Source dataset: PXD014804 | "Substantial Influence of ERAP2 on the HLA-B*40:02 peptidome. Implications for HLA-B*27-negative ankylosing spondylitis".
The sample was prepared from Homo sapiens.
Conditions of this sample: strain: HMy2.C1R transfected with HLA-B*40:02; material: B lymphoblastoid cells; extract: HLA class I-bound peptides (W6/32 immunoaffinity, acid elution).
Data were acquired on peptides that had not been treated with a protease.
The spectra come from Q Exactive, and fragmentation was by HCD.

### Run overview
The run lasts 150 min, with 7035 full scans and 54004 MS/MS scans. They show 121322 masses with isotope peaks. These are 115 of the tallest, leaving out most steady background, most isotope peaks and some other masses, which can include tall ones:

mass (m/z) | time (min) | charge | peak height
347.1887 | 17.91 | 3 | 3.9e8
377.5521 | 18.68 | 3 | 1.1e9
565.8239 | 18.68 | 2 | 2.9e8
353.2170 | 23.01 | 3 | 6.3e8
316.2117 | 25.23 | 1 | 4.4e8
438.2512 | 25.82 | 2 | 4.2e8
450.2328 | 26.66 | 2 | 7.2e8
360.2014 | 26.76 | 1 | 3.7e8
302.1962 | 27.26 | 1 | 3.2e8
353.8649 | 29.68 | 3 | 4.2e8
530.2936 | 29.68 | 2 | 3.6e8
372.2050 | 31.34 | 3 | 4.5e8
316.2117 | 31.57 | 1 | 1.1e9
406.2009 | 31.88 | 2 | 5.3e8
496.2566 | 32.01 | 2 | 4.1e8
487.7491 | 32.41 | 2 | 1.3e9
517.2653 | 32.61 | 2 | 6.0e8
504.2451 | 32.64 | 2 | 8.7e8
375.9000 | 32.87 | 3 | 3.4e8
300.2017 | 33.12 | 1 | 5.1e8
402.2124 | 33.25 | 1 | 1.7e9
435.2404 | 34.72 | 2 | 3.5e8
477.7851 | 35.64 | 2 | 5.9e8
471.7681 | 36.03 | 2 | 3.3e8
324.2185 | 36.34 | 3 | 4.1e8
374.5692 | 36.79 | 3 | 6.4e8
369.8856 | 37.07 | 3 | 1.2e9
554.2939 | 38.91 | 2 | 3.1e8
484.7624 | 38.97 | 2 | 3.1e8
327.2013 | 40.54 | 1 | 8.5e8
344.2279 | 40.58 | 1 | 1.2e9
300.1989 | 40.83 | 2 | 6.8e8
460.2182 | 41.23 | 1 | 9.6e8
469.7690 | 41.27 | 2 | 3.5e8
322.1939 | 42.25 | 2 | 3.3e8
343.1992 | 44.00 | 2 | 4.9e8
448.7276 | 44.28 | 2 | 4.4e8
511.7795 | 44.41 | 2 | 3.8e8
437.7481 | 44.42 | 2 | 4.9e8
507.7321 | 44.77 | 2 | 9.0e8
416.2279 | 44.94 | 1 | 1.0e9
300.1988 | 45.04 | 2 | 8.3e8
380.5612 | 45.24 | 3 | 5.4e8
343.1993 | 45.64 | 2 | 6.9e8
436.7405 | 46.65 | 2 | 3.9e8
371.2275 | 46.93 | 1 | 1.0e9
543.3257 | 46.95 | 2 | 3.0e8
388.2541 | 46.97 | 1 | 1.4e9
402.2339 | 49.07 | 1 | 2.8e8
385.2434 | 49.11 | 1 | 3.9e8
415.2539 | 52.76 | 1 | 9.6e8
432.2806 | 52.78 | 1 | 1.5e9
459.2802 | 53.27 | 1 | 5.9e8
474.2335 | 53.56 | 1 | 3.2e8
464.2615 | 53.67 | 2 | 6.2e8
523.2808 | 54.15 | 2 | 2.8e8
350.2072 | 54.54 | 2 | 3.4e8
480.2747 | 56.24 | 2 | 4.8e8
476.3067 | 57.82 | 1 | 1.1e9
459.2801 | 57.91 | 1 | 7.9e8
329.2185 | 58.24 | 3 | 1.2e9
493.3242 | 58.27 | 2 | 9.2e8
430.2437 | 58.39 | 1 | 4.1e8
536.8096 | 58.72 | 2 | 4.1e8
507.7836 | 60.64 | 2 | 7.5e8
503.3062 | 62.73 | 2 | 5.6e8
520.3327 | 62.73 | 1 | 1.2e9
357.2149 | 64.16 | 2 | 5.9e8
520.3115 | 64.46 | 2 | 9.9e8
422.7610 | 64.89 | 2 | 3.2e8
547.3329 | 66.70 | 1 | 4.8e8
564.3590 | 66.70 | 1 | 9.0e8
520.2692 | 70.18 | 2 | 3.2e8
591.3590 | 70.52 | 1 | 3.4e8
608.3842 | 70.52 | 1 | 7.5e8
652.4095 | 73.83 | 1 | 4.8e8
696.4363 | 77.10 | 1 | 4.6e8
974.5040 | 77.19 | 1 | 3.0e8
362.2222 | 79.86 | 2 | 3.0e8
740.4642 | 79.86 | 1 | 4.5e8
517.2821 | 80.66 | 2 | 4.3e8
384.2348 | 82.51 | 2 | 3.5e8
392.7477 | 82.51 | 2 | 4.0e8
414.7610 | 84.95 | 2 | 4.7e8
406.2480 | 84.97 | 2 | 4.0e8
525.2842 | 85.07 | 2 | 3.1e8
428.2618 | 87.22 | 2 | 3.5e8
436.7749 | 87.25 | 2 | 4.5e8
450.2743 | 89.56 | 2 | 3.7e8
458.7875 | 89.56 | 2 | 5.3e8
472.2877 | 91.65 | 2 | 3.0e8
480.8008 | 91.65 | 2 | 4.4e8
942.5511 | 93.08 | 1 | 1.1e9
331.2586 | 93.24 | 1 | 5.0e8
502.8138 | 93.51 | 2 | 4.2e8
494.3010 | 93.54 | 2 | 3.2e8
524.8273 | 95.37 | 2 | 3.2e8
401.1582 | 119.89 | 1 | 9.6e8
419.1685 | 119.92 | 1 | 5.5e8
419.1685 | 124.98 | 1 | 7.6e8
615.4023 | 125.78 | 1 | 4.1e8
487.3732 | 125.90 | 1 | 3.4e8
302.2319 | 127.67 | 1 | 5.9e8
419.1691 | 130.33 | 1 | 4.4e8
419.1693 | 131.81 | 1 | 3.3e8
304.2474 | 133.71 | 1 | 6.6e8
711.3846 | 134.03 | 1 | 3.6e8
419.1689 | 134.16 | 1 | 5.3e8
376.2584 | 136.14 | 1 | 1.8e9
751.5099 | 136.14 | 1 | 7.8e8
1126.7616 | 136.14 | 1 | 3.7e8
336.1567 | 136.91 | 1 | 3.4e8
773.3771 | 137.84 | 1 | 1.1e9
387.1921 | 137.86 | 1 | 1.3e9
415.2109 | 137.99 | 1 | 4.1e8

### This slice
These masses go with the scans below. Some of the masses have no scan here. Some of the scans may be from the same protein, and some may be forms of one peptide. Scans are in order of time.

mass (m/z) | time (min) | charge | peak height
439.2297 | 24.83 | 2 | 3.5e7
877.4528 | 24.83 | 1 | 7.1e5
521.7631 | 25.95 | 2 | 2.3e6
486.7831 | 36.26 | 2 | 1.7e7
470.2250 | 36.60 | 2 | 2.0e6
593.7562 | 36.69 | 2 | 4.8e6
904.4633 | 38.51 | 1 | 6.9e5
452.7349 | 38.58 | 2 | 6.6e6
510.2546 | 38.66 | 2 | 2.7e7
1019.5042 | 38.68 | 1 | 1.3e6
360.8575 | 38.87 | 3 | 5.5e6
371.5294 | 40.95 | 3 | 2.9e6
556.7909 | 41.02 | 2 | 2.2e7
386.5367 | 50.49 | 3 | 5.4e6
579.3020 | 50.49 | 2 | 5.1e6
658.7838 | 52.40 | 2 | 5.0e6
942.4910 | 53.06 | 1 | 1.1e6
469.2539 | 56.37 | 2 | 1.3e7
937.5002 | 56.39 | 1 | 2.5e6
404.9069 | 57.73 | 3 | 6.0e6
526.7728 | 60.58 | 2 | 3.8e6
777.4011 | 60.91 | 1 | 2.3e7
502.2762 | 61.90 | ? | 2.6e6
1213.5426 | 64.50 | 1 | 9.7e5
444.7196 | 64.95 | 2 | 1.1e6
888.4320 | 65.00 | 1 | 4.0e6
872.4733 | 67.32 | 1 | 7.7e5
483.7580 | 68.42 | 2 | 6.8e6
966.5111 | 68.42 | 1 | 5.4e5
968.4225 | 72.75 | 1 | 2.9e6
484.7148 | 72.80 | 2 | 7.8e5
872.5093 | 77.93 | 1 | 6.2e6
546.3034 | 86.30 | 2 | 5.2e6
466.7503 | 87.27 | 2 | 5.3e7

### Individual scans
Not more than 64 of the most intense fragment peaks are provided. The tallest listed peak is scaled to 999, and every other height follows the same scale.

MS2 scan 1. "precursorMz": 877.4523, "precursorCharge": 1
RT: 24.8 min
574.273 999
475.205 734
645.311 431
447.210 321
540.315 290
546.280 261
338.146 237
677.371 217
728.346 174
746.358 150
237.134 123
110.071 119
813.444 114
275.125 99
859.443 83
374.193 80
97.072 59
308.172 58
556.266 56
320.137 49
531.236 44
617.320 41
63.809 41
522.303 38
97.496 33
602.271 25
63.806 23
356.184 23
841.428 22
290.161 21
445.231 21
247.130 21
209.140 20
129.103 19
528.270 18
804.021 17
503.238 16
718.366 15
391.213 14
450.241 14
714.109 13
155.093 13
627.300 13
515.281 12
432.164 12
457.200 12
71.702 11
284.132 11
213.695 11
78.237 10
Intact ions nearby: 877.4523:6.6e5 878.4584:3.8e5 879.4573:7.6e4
Peak identities:
- imm. H, 110.07
- int. HV-CO, 209.14
- int. HV, 237.13
- int. HH-CO, 247.13
- int. HH, 275.13
- int. HVA, 308.17
- b3, 338.15
- int. HHV, 374.19
- int. HHVA, 445.23
- a4, 447.21
- b4, 475.21
- int. EHHV, 503.24
- y5-H2O, 522.30
- y5, 540.32
- a5, 546.28
- b5-H2O, 556.27
- b5, 574.27
- a6, 617.32
- b6-H2O, 627.30
- b6, 645.31
- y6, 677.37
- a7, 718.37
- b7-H2O, 728.35
- b7, 746.36
- p-H2O, 859.44
Possible sequences:
1. AEHHVATL (high, 99%)

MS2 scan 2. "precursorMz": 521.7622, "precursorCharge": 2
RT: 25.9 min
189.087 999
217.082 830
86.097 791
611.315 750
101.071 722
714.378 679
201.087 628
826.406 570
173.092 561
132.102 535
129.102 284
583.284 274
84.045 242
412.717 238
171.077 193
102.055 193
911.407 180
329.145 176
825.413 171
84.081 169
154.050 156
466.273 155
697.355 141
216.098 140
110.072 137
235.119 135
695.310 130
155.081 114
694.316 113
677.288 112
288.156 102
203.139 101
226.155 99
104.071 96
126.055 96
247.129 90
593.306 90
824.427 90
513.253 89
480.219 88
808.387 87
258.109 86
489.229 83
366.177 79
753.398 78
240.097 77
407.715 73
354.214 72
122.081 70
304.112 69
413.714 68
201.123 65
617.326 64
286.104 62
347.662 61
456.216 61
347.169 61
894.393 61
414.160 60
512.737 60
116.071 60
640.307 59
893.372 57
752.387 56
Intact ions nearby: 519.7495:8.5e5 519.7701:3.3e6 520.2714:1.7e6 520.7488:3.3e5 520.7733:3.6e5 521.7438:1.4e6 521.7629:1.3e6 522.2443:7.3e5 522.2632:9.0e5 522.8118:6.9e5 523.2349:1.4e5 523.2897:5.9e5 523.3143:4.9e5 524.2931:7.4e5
Peak identities:
- imm. E-H2O, 84.05
- imm. K-NH3, 84.08
- imm. L/I, 86.10
- imm. Q, 101.07
- imm. E, 102.06
- y1, 132.10
- a2, 173.09
- b2, 201.09
- y2, 247.13
- b3, 329.15
- int. QPK, 354.21
- y7-H2O²⁺, 412.72
- b8²⁺, 456.22
- y4, 489.23
- p-NH3²⁺, 513.25
- int. PKQND, 583.28
- y5, 617.33
- y6-NH3, 697.36
- y6, 714.38
- y7-H2O, 824.43
- y7-NH3, 825.41
- b8-NH3, 894.39
Possible sequences:
1. AEQPKQNDL (high, 99%)

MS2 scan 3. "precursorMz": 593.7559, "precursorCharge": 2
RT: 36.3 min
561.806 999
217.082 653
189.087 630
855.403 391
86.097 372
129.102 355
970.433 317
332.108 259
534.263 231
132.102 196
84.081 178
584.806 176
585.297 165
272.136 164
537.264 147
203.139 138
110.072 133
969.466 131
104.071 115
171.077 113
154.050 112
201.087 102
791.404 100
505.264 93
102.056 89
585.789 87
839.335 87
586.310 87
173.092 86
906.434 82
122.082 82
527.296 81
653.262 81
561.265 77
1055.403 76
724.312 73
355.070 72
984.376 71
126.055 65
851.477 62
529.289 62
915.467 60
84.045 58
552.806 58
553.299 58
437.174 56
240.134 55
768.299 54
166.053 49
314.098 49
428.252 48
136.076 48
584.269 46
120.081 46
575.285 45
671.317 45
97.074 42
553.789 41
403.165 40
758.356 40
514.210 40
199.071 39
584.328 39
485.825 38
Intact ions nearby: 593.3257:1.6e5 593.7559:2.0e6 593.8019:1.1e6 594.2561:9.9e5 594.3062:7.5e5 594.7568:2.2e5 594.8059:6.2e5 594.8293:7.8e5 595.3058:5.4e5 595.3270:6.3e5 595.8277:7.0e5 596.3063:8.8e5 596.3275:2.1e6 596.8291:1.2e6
Peak identities:
- imm. E-H2O, 84.05
- imm. L/I, 86.10
- imm. E, 102.06
- imm. H, 110.07
- y1, 132.10
- a2, 189.09
- b2-H2O, 199.07
- y2, 203.14
- b2, 217.08
- b3-H2O, 314.10
- b3, 332.11
- int. PSM[Oxidation]A, 403.17
- y5, 534.26
- b6, 653.26
- y6, 671.32
- y7, 758.36
- y8-CH4SO, 791.40
- y8, 855.40
- y9-CH4SO, 906.43
- y9, 970.43
- b9, 984.38
- b10, 1055.40
Possible sequences:
1. SEDPSHPSM[Oxidation]AL (high, 99%)

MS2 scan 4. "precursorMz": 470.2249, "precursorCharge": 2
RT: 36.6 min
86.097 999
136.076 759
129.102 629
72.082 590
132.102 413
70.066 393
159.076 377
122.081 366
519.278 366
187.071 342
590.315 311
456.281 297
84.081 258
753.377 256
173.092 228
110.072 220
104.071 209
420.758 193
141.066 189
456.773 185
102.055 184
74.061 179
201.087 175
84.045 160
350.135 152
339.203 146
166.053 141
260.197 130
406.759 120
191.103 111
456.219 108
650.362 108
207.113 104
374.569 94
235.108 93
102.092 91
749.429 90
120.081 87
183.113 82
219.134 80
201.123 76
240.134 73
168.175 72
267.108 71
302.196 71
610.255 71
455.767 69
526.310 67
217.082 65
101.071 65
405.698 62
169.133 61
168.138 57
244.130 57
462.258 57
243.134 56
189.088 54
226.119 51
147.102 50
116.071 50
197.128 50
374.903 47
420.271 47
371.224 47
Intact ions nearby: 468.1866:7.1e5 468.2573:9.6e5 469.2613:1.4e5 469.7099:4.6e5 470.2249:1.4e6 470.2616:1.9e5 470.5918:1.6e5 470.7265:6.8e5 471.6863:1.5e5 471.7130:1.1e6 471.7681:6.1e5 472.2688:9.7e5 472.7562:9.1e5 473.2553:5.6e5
Peak identities:
- imm. E-H2O, 84.05
- imm. K-NH3, 84.08
- imm. L/I, 86.10
- imm. E, 102.06
- y1, 132.10
- imm. Y, 136.08
- a2, 159.08
- b2, 187.07
- y2, 260.20
- b3, 350.14
- y4, 462.26
- y5, 519.28
- y6, 590.32
- y7, 753.38
Possible sequences:
1. GEYAGSDKL (high, 99%)

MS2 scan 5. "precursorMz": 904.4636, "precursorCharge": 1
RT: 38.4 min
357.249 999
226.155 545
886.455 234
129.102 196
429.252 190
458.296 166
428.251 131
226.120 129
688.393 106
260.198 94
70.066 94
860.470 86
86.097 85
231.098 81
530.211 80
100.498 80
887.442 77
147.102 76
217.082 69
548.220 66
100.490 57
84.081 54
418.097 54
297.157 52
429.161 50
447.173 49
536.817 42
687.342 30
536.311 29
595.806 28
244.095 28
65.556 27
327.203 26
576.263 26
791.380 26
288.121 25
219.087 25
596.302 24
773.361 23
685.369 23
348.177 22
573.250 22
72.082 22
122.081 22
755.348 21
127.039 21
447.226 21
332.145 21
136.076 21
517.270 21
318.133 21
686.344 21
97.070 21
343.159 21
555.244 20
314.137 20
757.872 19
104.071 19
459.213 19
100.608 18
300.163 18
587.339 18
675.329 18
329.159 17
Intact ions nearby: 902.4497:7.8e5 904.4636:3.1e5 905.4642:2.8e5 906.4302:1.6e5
Peak identities:
- imm. P, 70.07
- imm. K-NH3, 84.08
- imm. L/I, 86.10
- b2, 217.08
- int. PK, 226.16
- int. ET, 231.10
- y2, 260.20
- int. TET-H2O, 314.14
- b3, 318.13
- int. TPK, 327.20
- int. TET, 332.15
- y3, 357.25
- b4-H2O, 429.16
- b4, 447.17
- y4, 458.30
- b5-H2O, 530.21
- b5, 548.22
- y5, 587.34
- y6, 688.39
- b7-H2O, 755.35
- b7, 773.36
- p-H2O, 886.46
- p-NH3, 887.44
Possible sequences:
1. SETETPKL (high, 99%)

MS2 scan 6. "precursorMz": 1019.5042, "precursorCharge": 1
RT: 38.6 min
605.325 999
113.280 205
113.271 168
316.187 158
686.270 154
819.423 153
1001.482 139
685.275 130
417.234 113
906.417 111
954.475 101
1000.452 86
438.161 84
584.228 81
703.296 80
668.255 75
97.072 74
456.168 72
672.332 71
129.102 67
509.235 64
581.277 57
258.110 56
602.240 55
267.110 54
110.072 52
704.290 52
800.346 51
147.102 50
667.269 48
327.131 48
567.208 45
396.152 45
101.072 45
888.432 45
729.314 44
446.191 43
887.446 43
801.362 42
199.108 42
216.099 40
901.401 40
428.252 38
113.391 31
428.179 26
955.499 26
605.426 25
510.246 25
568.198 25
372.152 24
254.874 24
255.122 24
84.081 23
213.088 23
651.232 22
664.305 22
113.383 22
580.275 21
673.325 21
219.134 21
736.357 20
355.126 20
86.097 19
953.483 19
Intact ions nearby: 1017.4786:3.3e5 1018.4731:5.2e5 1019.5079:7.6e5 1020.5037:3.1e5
Peak identities:
- imm. L/I, 86.10
- y2, 219.13
- y5, 605.33
- b6, 672.33
- y7, 819.42
- p-H2O, 1001.48
Possible sequences:
1. AEVDTRESL (fairly high, 95%)

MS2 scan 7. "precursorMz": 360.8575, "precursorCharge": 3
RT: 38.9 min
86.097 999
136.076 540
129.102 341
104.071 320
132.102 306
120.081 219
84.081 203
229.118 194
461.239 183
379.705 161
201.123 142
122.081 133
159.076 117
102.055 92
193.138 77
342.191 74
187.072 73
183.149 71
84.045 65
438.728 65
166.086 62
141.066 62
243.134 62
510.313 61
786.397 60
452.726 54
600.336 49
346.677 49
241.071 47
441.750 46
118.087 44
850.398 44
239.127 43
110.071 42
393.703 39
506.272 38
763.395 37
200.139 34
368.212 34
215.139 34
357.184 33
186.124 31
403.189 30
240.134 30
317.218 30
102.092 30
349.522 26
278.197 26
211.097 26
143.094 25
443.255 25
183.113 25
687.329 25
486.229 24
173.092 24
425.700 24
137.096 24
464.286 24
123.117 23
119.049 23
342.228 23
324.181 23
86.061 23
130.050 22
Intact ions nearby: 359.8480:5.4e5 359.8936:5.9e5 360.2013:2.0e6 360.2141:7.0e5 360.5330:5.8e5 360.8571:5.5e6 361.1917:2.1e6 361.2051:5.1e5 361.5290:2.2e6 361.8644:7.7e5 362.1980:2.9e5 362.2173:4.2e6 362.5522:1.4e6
Peak identities:
- imm. E-H2O, 84.05
- imm. K-NH3, 84.08
- imm. L/I, 86.10
- imm. E, 102.06
- y1, 132.10
- imm. Y, 136.08
- a2, 159.08
- b2, 187.07
- b7²⁺, 393.70
- b4, 443.26
- b6, 687.33
- b7, 786.40
Possible sequences:
1. GEKKDEVYL (fairly high, 95%)

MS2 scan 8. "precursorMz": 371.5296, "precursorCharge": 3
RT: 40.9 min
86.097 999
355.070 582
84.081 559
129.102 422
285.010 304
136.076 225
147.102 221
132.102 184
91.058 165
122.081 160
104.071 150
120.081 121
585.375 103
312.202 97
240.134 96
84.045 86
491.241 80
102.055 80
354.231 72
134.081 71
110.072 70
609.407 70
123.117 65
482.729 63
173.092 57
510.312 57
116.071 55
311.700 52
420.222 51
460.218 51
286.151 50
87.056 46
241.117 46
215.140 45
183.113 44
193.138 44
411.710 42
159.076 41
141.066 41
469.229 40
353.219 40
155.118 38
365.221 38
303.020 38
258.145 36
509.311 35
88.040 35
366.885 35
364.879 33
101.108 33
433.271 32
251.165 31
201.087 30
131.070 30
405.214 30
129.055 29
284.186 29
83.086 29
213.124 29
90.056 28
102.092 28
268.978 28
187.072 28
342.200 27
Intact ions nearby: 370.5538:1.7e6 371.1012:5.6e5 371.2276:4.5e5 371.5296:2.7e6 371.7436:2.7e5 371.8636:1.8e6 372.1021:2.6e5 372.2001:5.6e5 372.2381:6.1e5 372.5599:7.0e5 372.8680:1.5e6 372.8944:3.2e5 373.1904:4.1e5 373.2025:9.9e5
Peak identities:
- imm. E-H2O, 84.05
- imm. K-NH3, 84.08
- imm. L/I, 86.10
- imm. N, 87.06
- a1, 101.11
- imm. E, 102.06
- imm. F, 120.08
- y1, 132.10
- imm. Y, 136.08
- b2-H2O, 240.13
- b2-NH3, 241.12
- b2, 258.15
- b3, 405.21
- b8-NH3²⁺, 482.73
- b8²⁺, 491.24
Possible sequences:
1. KEFKNGYNL (fairly high, 85%)
2. another sequence or form (very low, 15%)

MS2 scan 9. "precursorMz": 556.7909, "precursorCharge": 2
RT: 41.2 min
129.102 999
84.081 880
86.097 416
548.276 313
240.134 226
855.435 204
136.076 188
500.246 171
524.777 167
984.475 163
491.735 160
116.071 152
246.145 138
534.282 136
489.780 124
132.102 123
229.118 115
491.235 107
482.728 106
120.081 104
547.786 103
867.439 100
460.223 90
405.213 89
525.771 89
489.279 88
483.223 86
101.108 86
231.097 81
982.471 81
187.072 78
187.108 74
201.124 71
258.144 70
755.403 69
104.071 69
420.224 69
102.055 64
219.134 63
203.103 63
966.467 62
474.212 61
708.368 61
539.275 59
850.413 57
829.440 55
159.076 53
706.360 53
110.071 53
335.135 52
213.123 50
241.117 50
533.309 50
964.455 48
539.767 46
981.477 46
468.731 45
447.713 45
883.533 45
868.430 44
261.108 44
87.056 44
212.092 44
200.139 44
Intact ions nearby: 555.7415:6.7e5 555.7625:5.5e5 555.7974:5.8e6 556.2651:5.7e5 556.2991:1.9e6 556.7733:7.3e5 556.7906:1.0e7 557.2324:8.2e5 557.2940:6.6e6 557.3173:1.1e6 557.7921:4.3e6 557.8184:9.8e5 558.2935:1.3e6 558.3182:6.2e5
Same neutral mass as scan 8, at another charge and at about the same time. Recurring here: scan 8's b2, b3 and y1.
Peak identities:
- imm. K-NH3, 84.08
- imm. L/I, 86.10
- imm. N, 87.06
- a1, 101.11
- imm. E, 102.06
- imm. F, 120.08
- y1, 132.10
- imm. Y, 136.08
- y2-NH3, 229.12
- b2-H2O, 240.13
- b2-NH3, 241.12
- y2, 246.15
- b2, 258.14
- int. NGY, 335.14
- b3, 405.21
- b8-NH3²⁺, 482.73
- b4, 533.31
- p-H2O²⁺, 547.79
- p-NH3²⁺, 548.28
- y6, 708.37
- b7-NH3, 850.41
- y7, 855.44
- b7, 867.44
- b8-NH3, 964.46
- y8-H2O, 966.47
- b8, 981.48
- y8, 984.48
Possible sequences:
1. KEFKNGYNL (high, 99%)

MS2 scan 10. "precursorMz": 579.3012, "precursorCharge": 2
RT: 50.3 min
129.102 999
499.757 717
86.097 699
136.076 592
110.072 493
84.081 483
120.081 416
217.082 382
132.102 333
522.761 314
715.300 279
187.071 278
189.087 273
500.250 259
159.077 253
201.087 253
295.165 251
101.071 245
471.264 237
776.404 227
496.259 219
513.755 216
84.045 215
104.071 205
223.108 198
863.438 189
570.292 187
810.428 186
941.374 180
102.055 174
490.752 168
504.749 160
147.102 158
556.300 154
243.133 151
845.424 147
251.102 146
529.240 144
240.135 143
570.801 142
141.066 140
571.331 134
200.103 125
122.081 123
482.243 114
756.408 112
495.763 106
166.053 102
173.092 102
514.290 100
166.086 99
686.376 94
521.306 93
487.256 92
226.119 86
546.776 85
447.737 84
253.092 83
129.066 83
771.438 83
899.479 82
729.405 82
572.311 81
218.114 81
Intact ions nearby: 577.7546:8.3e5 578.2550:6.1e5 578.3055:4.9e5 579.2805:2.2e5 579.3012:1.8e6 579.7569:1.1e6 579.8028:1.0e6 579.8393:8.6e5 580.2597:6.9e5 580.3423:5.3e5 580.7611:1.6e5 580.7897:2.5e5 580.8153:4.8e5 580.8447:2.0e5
Peak identities:
- imm. E-H2O, 84.05
- imm. K-NH3, 84.08
- imm. L/I, 86.10
- imm. E, 102.06
- imm. F, 120.08
- y1, 132.10
- imm. Y, 136.08
- a2, 189.09
- b2, 217.08
- y2, 295.17
- y8²⁺, 471.26
- b9-H2O²⁺, 504.75
- b9²⁺, 513.76
- p-H2O²⁺, 570.29
- b5, 572.31
- b7, 776.40
- b8-H2O, 845.42
- b8, 863.44
Possible sequences:
1. SEARKGFSYL (high, 99%)

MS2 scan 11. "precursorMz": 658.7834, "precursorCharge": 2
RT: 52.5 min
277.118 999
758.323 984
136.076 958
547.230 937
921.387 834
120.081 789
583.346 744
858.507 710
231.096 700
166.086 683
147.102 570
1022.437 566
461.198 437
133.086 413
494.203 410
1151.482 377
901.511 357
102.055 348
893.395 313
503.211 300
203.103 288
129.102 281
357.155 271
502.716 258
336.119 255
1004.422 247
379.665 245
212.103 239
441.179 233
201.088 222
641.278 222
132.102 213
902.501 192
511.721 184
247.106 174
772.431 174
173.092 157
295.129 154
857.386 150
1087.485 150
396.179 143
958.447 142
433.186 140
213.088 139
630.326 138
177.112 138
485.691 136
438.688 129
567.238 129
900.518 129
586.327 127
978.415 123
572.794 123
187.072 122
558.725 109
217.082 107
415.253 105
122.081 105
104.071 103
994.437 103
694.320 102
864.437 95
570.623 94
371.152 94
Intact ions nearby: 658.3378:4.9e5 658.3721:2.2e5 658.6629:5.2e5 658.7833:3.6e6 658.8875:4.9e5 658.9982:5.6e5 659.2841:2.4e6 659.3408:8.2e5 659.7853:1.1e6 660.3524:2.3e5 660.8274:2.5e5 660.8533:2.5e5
Peak identities:
- imm. E, 102.06
- imm. F, 120.08
- imm. Y, 136.08
- y1, 166.09
- int. TE-CO, 203.10
- int. NP, 212.10
- int. TE-H2O, 213.09
- int. TE, 231.10
- y2-H2O, 277.12
- y2, 295.13
- b6-NH3²⁺, 371.15
- b6²⁺, 379.67
- y3, 396.18
- b3, 433.19
- b7²⁺, 461.20
- b8-H2O²⁺, 502.72
- b8-NH3²⁺, 503.21
- b8²⁺, 511.72
- b4, 547.23
- b9-H2O²⁺, 567.24
- b6, 758.32
- b7-CH4SO, 857.39
- a7, 893.40
- b7, 921.39
- a8, 994.44
- b8-H2O, 1004.42
- b8, 1022.44
- b9-CH4SO, 1087.49
- b9, 1151.48
Possible sequences:
1. REM[Oxidation]NPNYTEF (high, 99%)

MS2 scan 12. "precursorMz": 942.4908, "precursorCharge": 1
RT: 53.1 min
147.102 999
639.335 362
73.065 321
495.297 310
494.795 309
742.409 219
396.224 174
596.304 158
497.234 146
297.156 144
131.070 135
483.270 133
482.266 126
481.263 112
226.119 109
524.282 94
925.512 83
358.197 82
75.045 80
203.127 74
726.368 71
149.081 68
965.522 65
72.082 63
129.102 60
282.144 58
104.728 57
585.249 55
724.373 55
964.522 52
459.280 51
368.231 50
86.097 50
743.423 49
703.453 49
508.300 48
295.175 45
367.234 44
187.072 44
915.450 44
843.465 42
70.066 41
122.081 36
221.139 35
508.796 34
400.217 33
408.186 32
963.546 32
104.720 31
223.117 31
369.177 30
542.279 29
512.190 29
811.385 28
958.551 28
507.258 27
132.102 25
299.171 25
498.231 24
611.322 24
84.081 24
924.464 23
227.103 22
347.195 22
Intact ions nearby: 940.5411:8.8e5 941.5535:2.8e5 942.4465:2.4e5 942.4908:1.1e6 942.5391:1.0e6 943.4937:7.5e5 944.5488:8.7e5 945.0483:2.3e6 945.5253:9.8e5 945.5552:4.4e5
Peak identities:
- imm. P, 70.07
- imm. V, 72.08
- imm. L/I, 86.10
- y1, 132.10
- y3, 347.20
- b4-H2O, 408.19
- b5, 497.23
- b6, 596.30
- y7, 742.41
- b8, 811.39
Possible sequences:
1. AEPQAVQSL (fairly high, 90%)

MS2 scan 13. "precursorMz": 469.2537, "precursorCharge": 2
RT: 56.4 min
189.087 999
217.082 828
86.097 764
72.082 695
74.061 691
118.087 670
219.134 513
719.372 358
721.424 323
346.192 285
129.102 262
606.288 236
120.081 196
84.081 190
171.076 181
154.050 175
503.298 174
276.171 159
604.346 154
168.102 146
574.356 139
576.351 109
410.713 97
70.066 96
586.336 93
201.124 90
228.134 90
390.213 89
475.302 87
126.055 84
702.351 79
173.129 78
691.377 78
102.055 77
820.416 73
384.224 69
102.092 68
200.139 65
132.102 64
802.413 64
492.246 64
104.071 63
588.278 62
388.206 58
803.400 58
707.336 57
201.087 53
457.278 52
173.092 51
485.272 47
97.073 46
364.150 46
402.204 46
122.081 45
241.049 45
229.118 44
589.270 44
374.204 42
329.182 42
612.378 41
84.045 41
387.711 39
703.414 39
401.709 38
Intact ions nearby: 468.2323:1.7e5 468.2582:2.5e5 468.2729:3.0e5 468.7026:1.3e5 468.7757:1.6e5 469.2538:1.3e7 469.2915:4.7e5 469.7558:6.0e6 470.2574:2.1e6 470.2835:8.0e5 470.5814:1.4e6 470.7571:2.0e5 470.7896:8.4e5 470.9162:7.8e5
Peak identities:
- imm. V, 72.08
- imm. T, 74.06
- imm. E-H2O, 84.05
- imm. K-NH3, 84.08
- imm. L/I, 86.10
- imm. E, 102.06
- y1, 118.09
- imm. F, 120.08
- a2, 189.09
- int. NI-CO, 200.14
- y2-H2O, 201.12
- b2, 217.08
- y2, 219.13
- int. NI, 228.13
- int. FK, 276.17
- int. NIT, 329.18
- b3, 364.15
- int. FKN, 390.21
- b7-H2O²⁺, 401.71
- b7-NH3²⁺, 402.20
- b7²⁺, 410.71
- int. KNIT, 457.28
- b4, 492.25
- int. FKNI, 503.30
- y5, 574.36
- b5-H2O, 588.28
- b5, 606.29
- a6, 691.38
- b6-NH3, 702.35
- y6-H2O, 703.41
- b6, 719.37
- y6, 721.42
- b7-H2O, 802.41
- b7-NH3, 803.40
- b7, 820.42
Possible sequences:
1. SEFKNITV (high, 99%)

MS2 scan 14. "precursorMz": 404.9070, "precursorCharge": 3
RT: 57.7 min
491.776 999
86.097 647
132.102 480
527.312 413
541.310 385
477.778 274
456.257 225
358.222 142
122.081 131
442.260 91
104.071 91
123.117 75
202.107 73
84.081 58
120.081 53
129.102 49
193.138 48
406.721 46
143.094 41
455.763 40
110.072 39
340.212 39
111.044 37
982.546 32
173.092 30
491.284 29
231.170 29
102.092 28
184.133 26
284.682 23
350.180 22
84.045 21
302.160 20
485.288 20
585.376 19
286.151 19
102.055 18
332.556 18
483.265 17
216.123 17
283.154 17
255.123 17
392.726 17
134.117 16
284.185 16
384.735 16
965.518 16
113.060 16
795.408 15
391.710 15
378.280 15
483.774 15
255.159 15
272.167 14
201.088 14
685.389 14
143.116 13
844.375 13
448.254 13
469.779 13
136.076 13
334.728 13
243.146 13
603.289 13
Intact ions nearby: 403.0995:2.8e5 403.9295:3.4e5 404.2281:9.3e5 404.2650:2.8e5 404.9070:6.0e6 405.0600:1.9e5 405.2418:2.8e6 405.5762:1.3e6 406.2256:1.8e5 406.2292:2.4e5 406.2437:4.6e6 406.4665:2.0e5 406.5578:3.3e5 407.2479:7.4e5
Peak identities:
- imm. E-H2O, 84.05
- imm. L/I, 86.10
- imm. E, 102.06
- y1, 132.10
- y2, 231.17
- b2, 286.15
- b5²⁺, 350.18
- b6²⁺, 406.72
- b7²⁺, 456.26
- b8-NH3²⁺, 483.27
- b8²⁺, 491.78
- b9²⁺, 541.31
- b6-NH3, 795.41
- b8-NH3, 965.52
- b8, 982.55
Possible sequences:
1. REQRELVAVL (high, 99%)

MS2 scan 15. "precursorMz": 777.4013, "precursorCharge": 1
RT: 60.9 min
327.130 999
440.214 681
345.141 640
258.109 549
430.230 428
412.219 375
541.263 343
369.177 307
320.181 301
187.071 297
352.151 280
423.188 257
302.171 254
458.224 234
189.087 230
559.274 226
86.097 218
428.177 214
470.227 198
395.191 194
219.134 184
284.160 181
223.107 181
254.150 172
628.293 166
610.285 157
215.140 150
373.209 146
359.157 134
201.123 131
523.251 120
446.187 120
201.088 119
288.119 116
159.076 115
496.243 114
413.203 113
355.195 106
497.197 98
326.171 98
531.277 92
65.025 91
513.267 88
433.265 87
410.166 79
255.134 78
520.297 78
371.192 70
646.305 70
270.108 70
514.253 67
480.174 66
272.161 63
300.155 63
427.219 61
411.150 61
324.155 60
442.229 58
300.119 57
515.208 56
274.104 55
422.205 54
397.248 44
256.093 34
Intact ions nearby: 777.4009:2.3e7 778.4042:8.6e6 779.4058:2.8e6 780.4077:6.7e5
Peak identities:
- imm. L/I, 86.10
- a2, 159.08
- b2, 187.07
- int. TS, 189.09
- int. EA, 201.09
- y2-H2O, 201.12
- int. IT, 215.14
- y2, 219.13
- int. ASI-H2O, 254.15
- b3, 258.11
- int. EAS-H2O, 270.11
- int. ASI, 272.16
- int. EAS, 288.12
- y3-H2O, 302.17
- y3, 320.18
- b4-H2O, 327.13
- b4, 345.14
- int. ASIT, 373.21
- a5, 430.23
- y4, 433.27
- b5-H2O, 440.21
- b5, 458.22
- y5, 520.30
- a6, 531.28
- b6-H2O, 541.26
- b6, 559.27
- b7-H2O, 628.29
- b7, 646.31
Possible sequences:
1. GEASITSL (high, 99%)

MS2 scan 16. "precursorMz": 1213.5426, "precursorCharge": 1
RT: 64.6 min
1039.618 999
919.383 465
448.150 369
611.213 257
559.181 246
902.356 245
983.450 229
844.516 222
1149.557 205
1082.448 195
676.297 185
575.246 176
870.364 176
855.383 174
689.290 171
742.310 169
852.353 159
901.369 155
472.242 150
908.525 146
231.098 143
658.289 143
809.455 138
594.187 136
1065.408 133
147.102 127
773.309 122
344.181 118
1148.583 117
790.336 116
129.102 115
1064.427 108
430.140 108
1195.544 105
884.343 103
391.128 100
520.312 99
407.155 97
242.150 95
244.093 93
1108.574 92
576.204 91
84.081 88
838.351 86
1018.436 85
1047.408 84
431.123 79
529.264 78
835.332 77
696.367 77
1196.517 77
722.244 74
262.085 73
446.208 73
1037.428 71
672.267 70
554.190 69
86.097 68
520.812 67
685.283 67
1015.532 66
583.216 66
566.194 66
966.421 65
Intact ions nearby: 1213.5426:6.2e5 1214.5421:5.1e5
Peak identities:
- imm. L/I, 86.10
- b2, 231.10
- b3, 344.18
- int. M[Oxidation]NE, 391.13
- int. NEY, 407.16
- int. LQGM[Oxidation], 446.21
- int. GM[Oxidation]NE, 448.15
- b4, 472.24
- b5, 529.26
- int. M[Oxidation]NEY, 554.19
- b6-H2O, 658.29
- b6, 676.30
- y5, 685.28
- y6, 742.31
- b7-NH3, 773.31
- b7, 790.34
- y7-H2O, 852.35
- b8-CH4SO, 855.38
- y7, 870.36
- b8-H2O, 901.37
- b8-NH3, 902.36
- b8, 919.38
- y8-NH3, 966.42
- y8, 983.45
- b9-H2O, 1064.43
- b9-NH3, 1065.41
- b9, 1082.45
- p-H2O, 1195.54
- p-NH3, 1196.52
Possible sequences:
1. TELQGM[Oxidation]NEYL (high, 99%)

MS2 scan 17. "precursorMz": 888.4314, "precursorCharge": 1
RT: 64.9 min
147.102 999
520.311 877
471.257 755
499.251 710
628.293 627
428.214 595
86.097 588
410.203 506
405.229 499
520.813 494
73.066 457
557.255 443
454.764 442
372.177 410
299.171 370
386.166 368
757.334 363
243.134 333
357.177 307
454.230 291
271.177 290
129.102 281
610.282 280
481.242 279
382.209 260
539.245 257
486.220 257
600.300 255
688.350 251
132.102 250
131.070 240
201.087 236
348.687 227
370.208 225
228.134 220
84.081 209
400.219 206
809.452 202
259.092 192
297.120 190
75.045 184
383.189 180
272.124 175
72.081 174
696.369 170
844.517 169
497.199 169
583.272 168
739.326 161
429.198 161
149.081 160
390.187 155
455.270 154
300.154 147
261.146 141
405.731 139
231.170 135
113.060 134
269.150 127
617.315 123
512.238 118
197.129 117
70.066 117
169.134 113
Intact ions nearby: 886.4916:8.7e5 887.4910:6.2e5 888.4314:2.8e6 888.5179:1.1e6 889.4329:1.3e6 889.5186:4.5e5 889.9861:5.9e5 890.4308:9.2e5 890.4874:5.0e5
Peak identities:
- imm. L/I, 86.10
- y1, 132.10
- b2, 201.09
- int. GGL, 228.13
- y2-H2O, 243.13
- y2, 261.15
- b3, 272.12
- int. AGGL, 299.17
- int. GLE, 300.15
- int. GGLE, 357.18
- y3-H2O, 372.18
- b5, 386.17
- y3, 390.19
- int. GLEE, 429.20
- a6, 471.26
- b6-H2O, 481.24
- b6, 499.25
- a7, 600.30
- b7-H2O, 610.28
- y6, 617.32
- b7, 628.29
- y7, 688.35
- b8-H2O, 739.33
- b8, 757.33
Possible sequences:
1. AEAGGLEEL (high, 98%)

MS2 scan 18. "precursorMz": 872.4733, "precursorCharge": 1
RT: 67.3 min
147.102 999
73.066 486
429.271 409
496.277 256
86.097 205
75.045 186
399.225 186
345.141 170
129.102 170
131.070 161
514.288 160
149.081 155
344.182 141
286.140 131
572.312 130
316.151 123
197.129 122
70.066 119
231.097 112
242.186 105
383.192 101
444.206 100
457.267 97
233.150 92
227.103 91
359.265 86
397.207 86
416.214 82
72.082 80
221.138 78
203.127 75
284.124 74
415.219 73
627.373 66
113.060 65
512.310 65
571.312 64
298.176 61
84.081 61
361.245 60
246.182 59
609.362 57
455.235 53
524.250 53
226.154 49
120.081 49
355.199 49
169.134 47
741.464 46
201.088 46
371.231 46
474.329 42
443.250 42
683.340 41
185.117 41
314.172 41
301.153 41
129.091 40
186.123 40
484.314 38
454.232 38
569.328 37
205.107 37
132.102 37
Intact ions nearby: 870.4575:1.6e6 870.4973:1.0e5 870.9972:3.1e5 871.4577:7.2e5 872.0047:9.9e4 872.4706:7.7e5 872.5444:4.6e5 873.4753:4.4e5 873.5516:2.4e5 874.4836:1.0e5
Peak identities:
- imm. P, 70.07
- imm. V, 72.08
- imm. L/I, 86.10
- y1, 132.10
- b2, 231.10
- y2, 233.15
- b3, 345.14
- a4, 416.21
- y4, 429.27
- b4, 444.21
Possible sequences:
1. TENVPVTL (high, 98%)
Probably co-isolated: AELTVIKV/1 at m/z 872.55, with b2 201.09, y2 246.18, b3 314.17, y3 359.27, b4 415.22, b5 514.29, b6 627.37

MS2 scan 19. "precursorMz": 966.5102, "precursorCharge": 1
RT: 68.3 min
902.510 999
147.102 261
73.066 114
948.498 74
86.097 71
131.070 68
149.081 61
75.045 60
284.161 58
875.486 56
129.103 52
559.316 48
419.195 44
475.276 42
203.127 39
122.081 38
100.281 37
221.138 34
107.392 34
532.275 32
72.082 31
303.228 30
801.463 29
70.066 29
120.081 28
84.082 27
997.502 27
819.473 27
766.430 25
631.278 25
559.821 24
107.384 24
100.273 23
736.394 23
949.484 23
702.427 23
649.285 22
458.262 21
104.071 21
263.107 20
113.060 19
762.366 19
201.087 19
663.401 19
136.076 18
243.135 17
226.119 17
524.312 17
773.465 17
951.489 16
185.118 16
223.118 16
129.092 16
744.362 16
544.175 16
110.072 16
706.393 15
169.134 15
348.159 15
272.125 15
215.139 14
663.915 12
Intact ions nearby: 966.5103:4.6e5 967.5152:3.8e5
Peak identities:
- imm. L/I, 86.10
- imm. F, 120.08
- b2, 201.09
- b3, 348.16
- b4, 419.20
- b5, 532.28
- y6-CH4SO, 702.43
- y6, 766.43
- a7, 773.47
- b7, 801.46
- p-CH4SO, 902.51
- p-H2O, 948.50
- p-NH3, 949.48
Possible sequences:
1. AEFAILRM[Oxidation] (fairly high, 90%)

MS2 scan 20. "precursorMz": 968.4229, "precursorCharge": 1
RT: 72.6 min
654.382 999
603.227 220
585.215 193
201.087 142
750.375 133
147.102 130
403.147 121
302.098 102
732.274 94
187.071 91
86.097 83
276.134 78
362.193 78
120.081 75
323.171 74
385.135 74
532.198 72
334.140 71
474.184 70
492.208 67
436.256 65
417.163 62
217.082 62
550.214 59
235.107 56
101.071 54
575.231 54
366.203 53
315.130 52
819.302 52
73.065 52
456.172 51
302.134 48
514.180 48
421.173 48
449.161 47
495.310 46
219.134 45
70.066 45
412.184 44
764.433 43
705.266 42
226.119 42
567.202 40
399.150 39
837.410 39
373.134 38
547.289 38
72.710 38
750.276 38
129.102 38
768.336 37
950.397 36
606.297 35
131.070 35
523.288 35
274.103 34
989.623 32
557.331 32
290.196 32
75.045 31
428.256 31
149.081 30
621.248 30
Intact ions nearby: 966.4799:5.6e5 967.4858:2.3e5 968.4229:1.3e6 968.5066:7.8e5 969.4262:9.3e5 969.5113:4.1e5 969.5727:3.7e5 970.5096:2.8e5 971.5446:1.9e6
Peak identities:
- imm. L/I, 86.10
- imm. F, 120.08
- b2, 201.09
- y2, 219.13
- int. TDG, 274.10
- int. DGE, 302.10
- b3, 302.13
- int. GEF, 334.14
- y3, 366.20
- b4-H2O, 399.15
- int. ETDG, 403.15
- b4, 417.16
- int. GEFS, 421.17
- b5-H2O, 456.17
- b5, 474.18
- a6, 575.23
- b6-H2O, 585.22
- b6, 603.23
- y7, 768.34
Possible sequences:
1. AETDGEFSL (high, 99%)
Probably co-isolated: GEQPPQLSL/1 at m/z 968.51, with b2 187.07, b3 315.13, b4 412.18, y5 557.33, y6 654.38, b7 750.38, b8 837.41

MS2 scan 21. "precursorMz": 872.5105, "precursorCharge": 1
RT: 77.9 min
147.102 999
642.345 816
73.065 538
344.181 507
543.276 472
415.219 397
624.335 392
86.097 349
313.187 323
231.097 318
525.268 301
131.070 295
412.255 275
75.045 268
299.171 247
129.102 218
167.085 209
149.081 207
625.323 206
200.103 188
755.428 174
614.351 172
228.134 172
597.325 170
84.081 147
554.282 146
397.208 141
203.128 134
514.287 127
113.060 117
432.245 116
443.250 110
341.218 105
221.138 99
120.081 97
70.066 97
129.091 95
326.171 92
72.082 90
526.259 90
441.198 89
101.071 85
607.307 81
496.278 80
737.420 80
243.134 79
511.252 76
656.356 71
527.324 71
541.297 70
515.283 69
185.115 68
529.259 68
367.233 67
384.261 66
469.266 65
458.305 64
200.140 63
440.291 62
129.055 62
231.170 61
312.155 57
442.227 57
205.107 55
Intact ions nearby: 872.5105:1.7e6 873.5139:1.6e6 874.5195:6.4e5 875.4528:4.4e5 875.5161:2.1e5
Peak identities:
- imm. V, 72.08
- imm. L/I, 86.10
- imm. Q, 101.07
- b2, 231.10
- y2, 231.17
- int. AQV, 299.17
- int. LAQ, 313.19
- int. QVI, 341.22
- b3, 344.18
- b4-H2O, 397.21
- int. LAQV, 412.26
- b4, 415.22
- int. ELAQ, 442.23
- a5, 515.28
- b5-H2O, 525.27
- b5, 543.28
- a6, 614.35
- b6-H2O, 624.34
- b6-NH3, 625.32
- b6, 642.35
- b7-H2O, 737.42
- b7, 755.43
Possible sequences:
1. TELAQVIV (fairly high, 95%)

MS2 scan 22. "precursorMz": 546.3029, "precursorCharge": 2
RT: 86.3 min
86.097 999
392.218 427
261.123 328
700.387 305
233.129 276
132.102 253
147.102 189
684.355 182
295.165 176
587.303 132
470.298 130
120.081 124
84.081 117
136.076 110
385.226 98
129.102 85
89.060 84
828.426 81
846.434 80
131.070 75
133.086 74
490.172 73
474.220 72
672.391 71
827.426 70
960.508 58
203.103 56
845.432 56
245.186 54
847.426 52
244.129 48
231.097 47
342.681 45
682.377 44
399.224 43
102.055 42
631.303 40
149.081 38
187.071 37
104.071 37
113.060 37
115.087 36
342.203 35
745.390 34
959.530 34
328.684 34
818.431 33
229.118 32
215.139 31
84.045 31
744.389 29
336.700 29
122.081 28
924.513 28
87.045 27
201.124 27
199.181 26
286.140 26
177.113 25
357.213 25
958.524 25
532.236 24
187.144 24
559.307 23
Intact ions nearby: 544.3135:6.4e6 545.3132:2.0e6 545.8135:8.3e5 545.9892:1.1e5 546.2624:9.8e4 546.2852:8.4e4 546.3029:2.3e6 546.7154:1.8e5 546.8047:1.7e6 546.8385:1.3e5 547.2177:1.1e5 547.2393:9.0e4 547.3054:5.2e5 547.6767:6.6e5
Peak identities:
- imm. E-H2O, 84.05
- imm. K-NH3, 84.08
- imm. L/I, 86.10
- imm. E, 102.06
- y1, 132.10
- imm. Y, 136.08
- int. DL-CO, 201.12
- a2, 203.10
- int. DL, 229.12
- b2, 231.10
- int. PY-CO, 233.13
- int. KD, 244.13
- int. PY, 261.12
- y2, 295.17
- int. DLI, 342.20
- int. KDL, 357.21
- y3, 392.22
- b7²⁺, 399.22
- int. KDLI, 470.30
- b4, 474.22
- a5, 559.31
- b5, 587.30
- a6, 672.39
- b6-H2O, 682.38
- b6, 700.39
- b8, 960.51
Possible sequences:
1. TEKDLIPYL (high, 99%)

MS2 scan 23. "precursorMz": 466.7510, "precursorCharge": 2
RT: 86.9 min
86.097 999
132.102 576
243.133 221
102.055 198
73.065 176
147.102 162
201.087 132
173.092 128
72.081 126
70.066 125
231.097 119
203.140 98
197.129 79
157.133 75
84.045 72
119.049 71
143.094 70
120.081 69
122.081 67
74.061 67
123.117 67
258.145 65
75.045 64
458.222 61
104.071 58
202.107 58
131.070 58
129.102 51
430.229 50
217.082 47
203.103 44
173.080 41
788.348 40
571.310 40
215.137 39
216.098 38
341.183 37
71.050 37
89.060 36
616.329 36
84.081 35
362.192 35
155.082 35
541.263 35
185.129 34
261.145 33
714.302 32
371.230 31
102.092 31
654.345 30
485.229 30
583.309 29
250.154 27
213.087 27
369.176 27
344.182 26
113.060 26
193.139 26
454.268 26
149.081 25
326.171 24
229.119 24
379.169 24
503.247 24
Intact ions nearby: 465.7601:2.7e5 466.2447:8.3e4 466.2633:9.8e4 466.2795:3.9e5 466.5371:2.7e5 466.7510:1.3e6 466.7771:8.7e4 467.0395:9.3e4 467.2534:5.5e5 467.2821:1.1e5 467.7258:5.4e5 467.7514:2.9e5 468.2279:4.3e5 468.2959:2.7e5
Peak identities:
- imm. V, 72.08
- a1, 74.06
- imm. E-H2O, 84.05
- imm. L/I, 86.10
- imm. E, 102.06
- y1, 132.10
- b2-H2O, 155.08
- int. AL-CO, 157.13
- b2, 173.09
- int. AL, 185.13
- int. TE-CO, 203.10
- int. TE-H2O, 213.09
- int. DT, 217.08
- int. LD, 229.12
- int. TE, 231.10
- y2-H2O, 243.13
- y2, 261.15
- y3-H2O, 344.18
- y3, 362.19
- b6, 571.31
- b7-H2O, 654.35
Possible sequences:
1. TAVALDTEI (very low, 30%)
2. KEAELTEI (very low, 25%)
3. TEVQLTEL (very low, 20%)
4. another sequence or form (very low, 25%)

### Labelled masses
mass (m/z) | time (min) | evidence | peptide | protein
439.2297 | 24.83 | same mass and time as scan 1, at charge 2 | AEHHVATL | CDC20
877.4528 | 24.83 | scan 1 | AEHHVATL | CDC20
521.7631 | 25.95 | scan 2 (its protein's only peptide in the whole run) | AEQPKQNDL | KIF18A (rests on one peptide)
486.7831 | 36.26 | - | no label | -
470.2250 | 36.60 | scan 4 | GEYAGSDKL | DENND1A
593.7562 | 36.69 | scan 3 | SEDPSHPSM[Oxidation]AL | CHD4
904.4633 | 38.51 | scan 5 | SETETPKL | CHD4
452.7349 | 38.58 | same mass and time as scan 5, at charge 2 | SETETPKL | CHD4
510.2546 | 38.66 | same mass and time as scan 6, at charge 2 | AEVDTRESL | AQR
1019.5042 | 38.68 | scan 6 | AEVDTRESL | AQR
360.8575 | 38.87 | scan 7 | GEKKDEVYL | GSK3B
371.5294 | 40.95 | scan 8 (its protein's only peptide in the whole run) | KEFKNGYNL | MAZ (rests on one peptide)
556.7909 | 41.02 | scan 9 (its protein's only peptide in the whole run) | KEFKNGYNL | MAZ (rests on one peptide)
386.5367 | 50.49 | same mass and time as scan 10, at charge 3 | SEARKGFSYL | UQCRFS1
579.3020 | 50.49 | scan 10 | SEARKGFSYL | UQCRFS1
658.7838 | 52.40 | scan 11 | REM[Oxidation]NPNYTEF | GSK3B (or a close relative)
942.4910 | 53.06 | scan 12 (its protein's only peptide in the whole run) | AEPQAVQSL | MSL3B (rests on one peptide)
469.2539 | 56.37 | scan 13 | SEFKNITV | SNRNP200
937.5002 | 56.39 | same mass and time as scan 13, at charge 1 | SEFKNITV | SNRNP200
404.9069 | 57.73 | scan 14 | REQRELVAVL | PMF1
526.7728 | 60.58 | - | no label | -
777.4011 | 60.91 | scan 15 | GEASITSL | TMEM209
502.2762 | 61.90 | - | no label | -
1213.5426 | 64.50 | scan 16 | TELQGM[Oxidation]NEYL | CHD4
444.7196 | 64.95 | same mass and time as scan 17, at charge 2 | AEAGGLEEL | CCDC85B
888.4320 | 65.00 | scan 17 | AEAGGLEEL | CCDC85B
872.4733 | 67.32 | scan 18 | TENVPVTL | ABCC4
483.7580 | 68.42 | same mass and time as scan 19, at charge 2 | AEFAILRM[Oxidation] | SNRNP200
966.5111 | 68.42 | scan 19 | AEFAILRM[Oxidation] | SNRNP200
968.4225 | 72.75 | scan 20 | AETDGEFSL | AQR
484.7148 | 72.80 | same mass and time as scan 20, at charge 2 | AETDGEFSL | AQR
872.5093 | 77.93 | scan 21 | TELAQVIV | GLYR1
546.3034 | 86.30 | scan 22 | TEKDLIPYL | SNRNP200
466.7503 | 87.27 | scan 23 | TAVALDTEI (only a guess) | -

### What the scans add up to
- Scans 3, 5 and 16: 3 peptides of Chromodomain-helicase-DNA-binding protein 4 (CHD4, Q14839). These scans cover residues 44-51, 1268-1277 and 1808-1818 of its 1912 residues.
- Scans 6 and 20: 2 peptides of RNA helicase aquarius (AQR, O60306). These scans cover residues 132-140 and 357-365 of its 1485 residues.
- Scans 7 and 11: 2 peptides of Glycogen synthase kinase-3 beta (GSK3B, P49841). These scans cover residues 120-128 and 282-291 of its 420 residues. 1 of the peptides could also come from a close relative.
- Scans 13, 19 and 22: 3 peptides of U5 small nuclear ribonucleoprotein 200 kDa helicase (SNRNP200, O75643). These scans cover residues 1022-1029, 1360-1367 and 1593-1601 of its 2136 residues.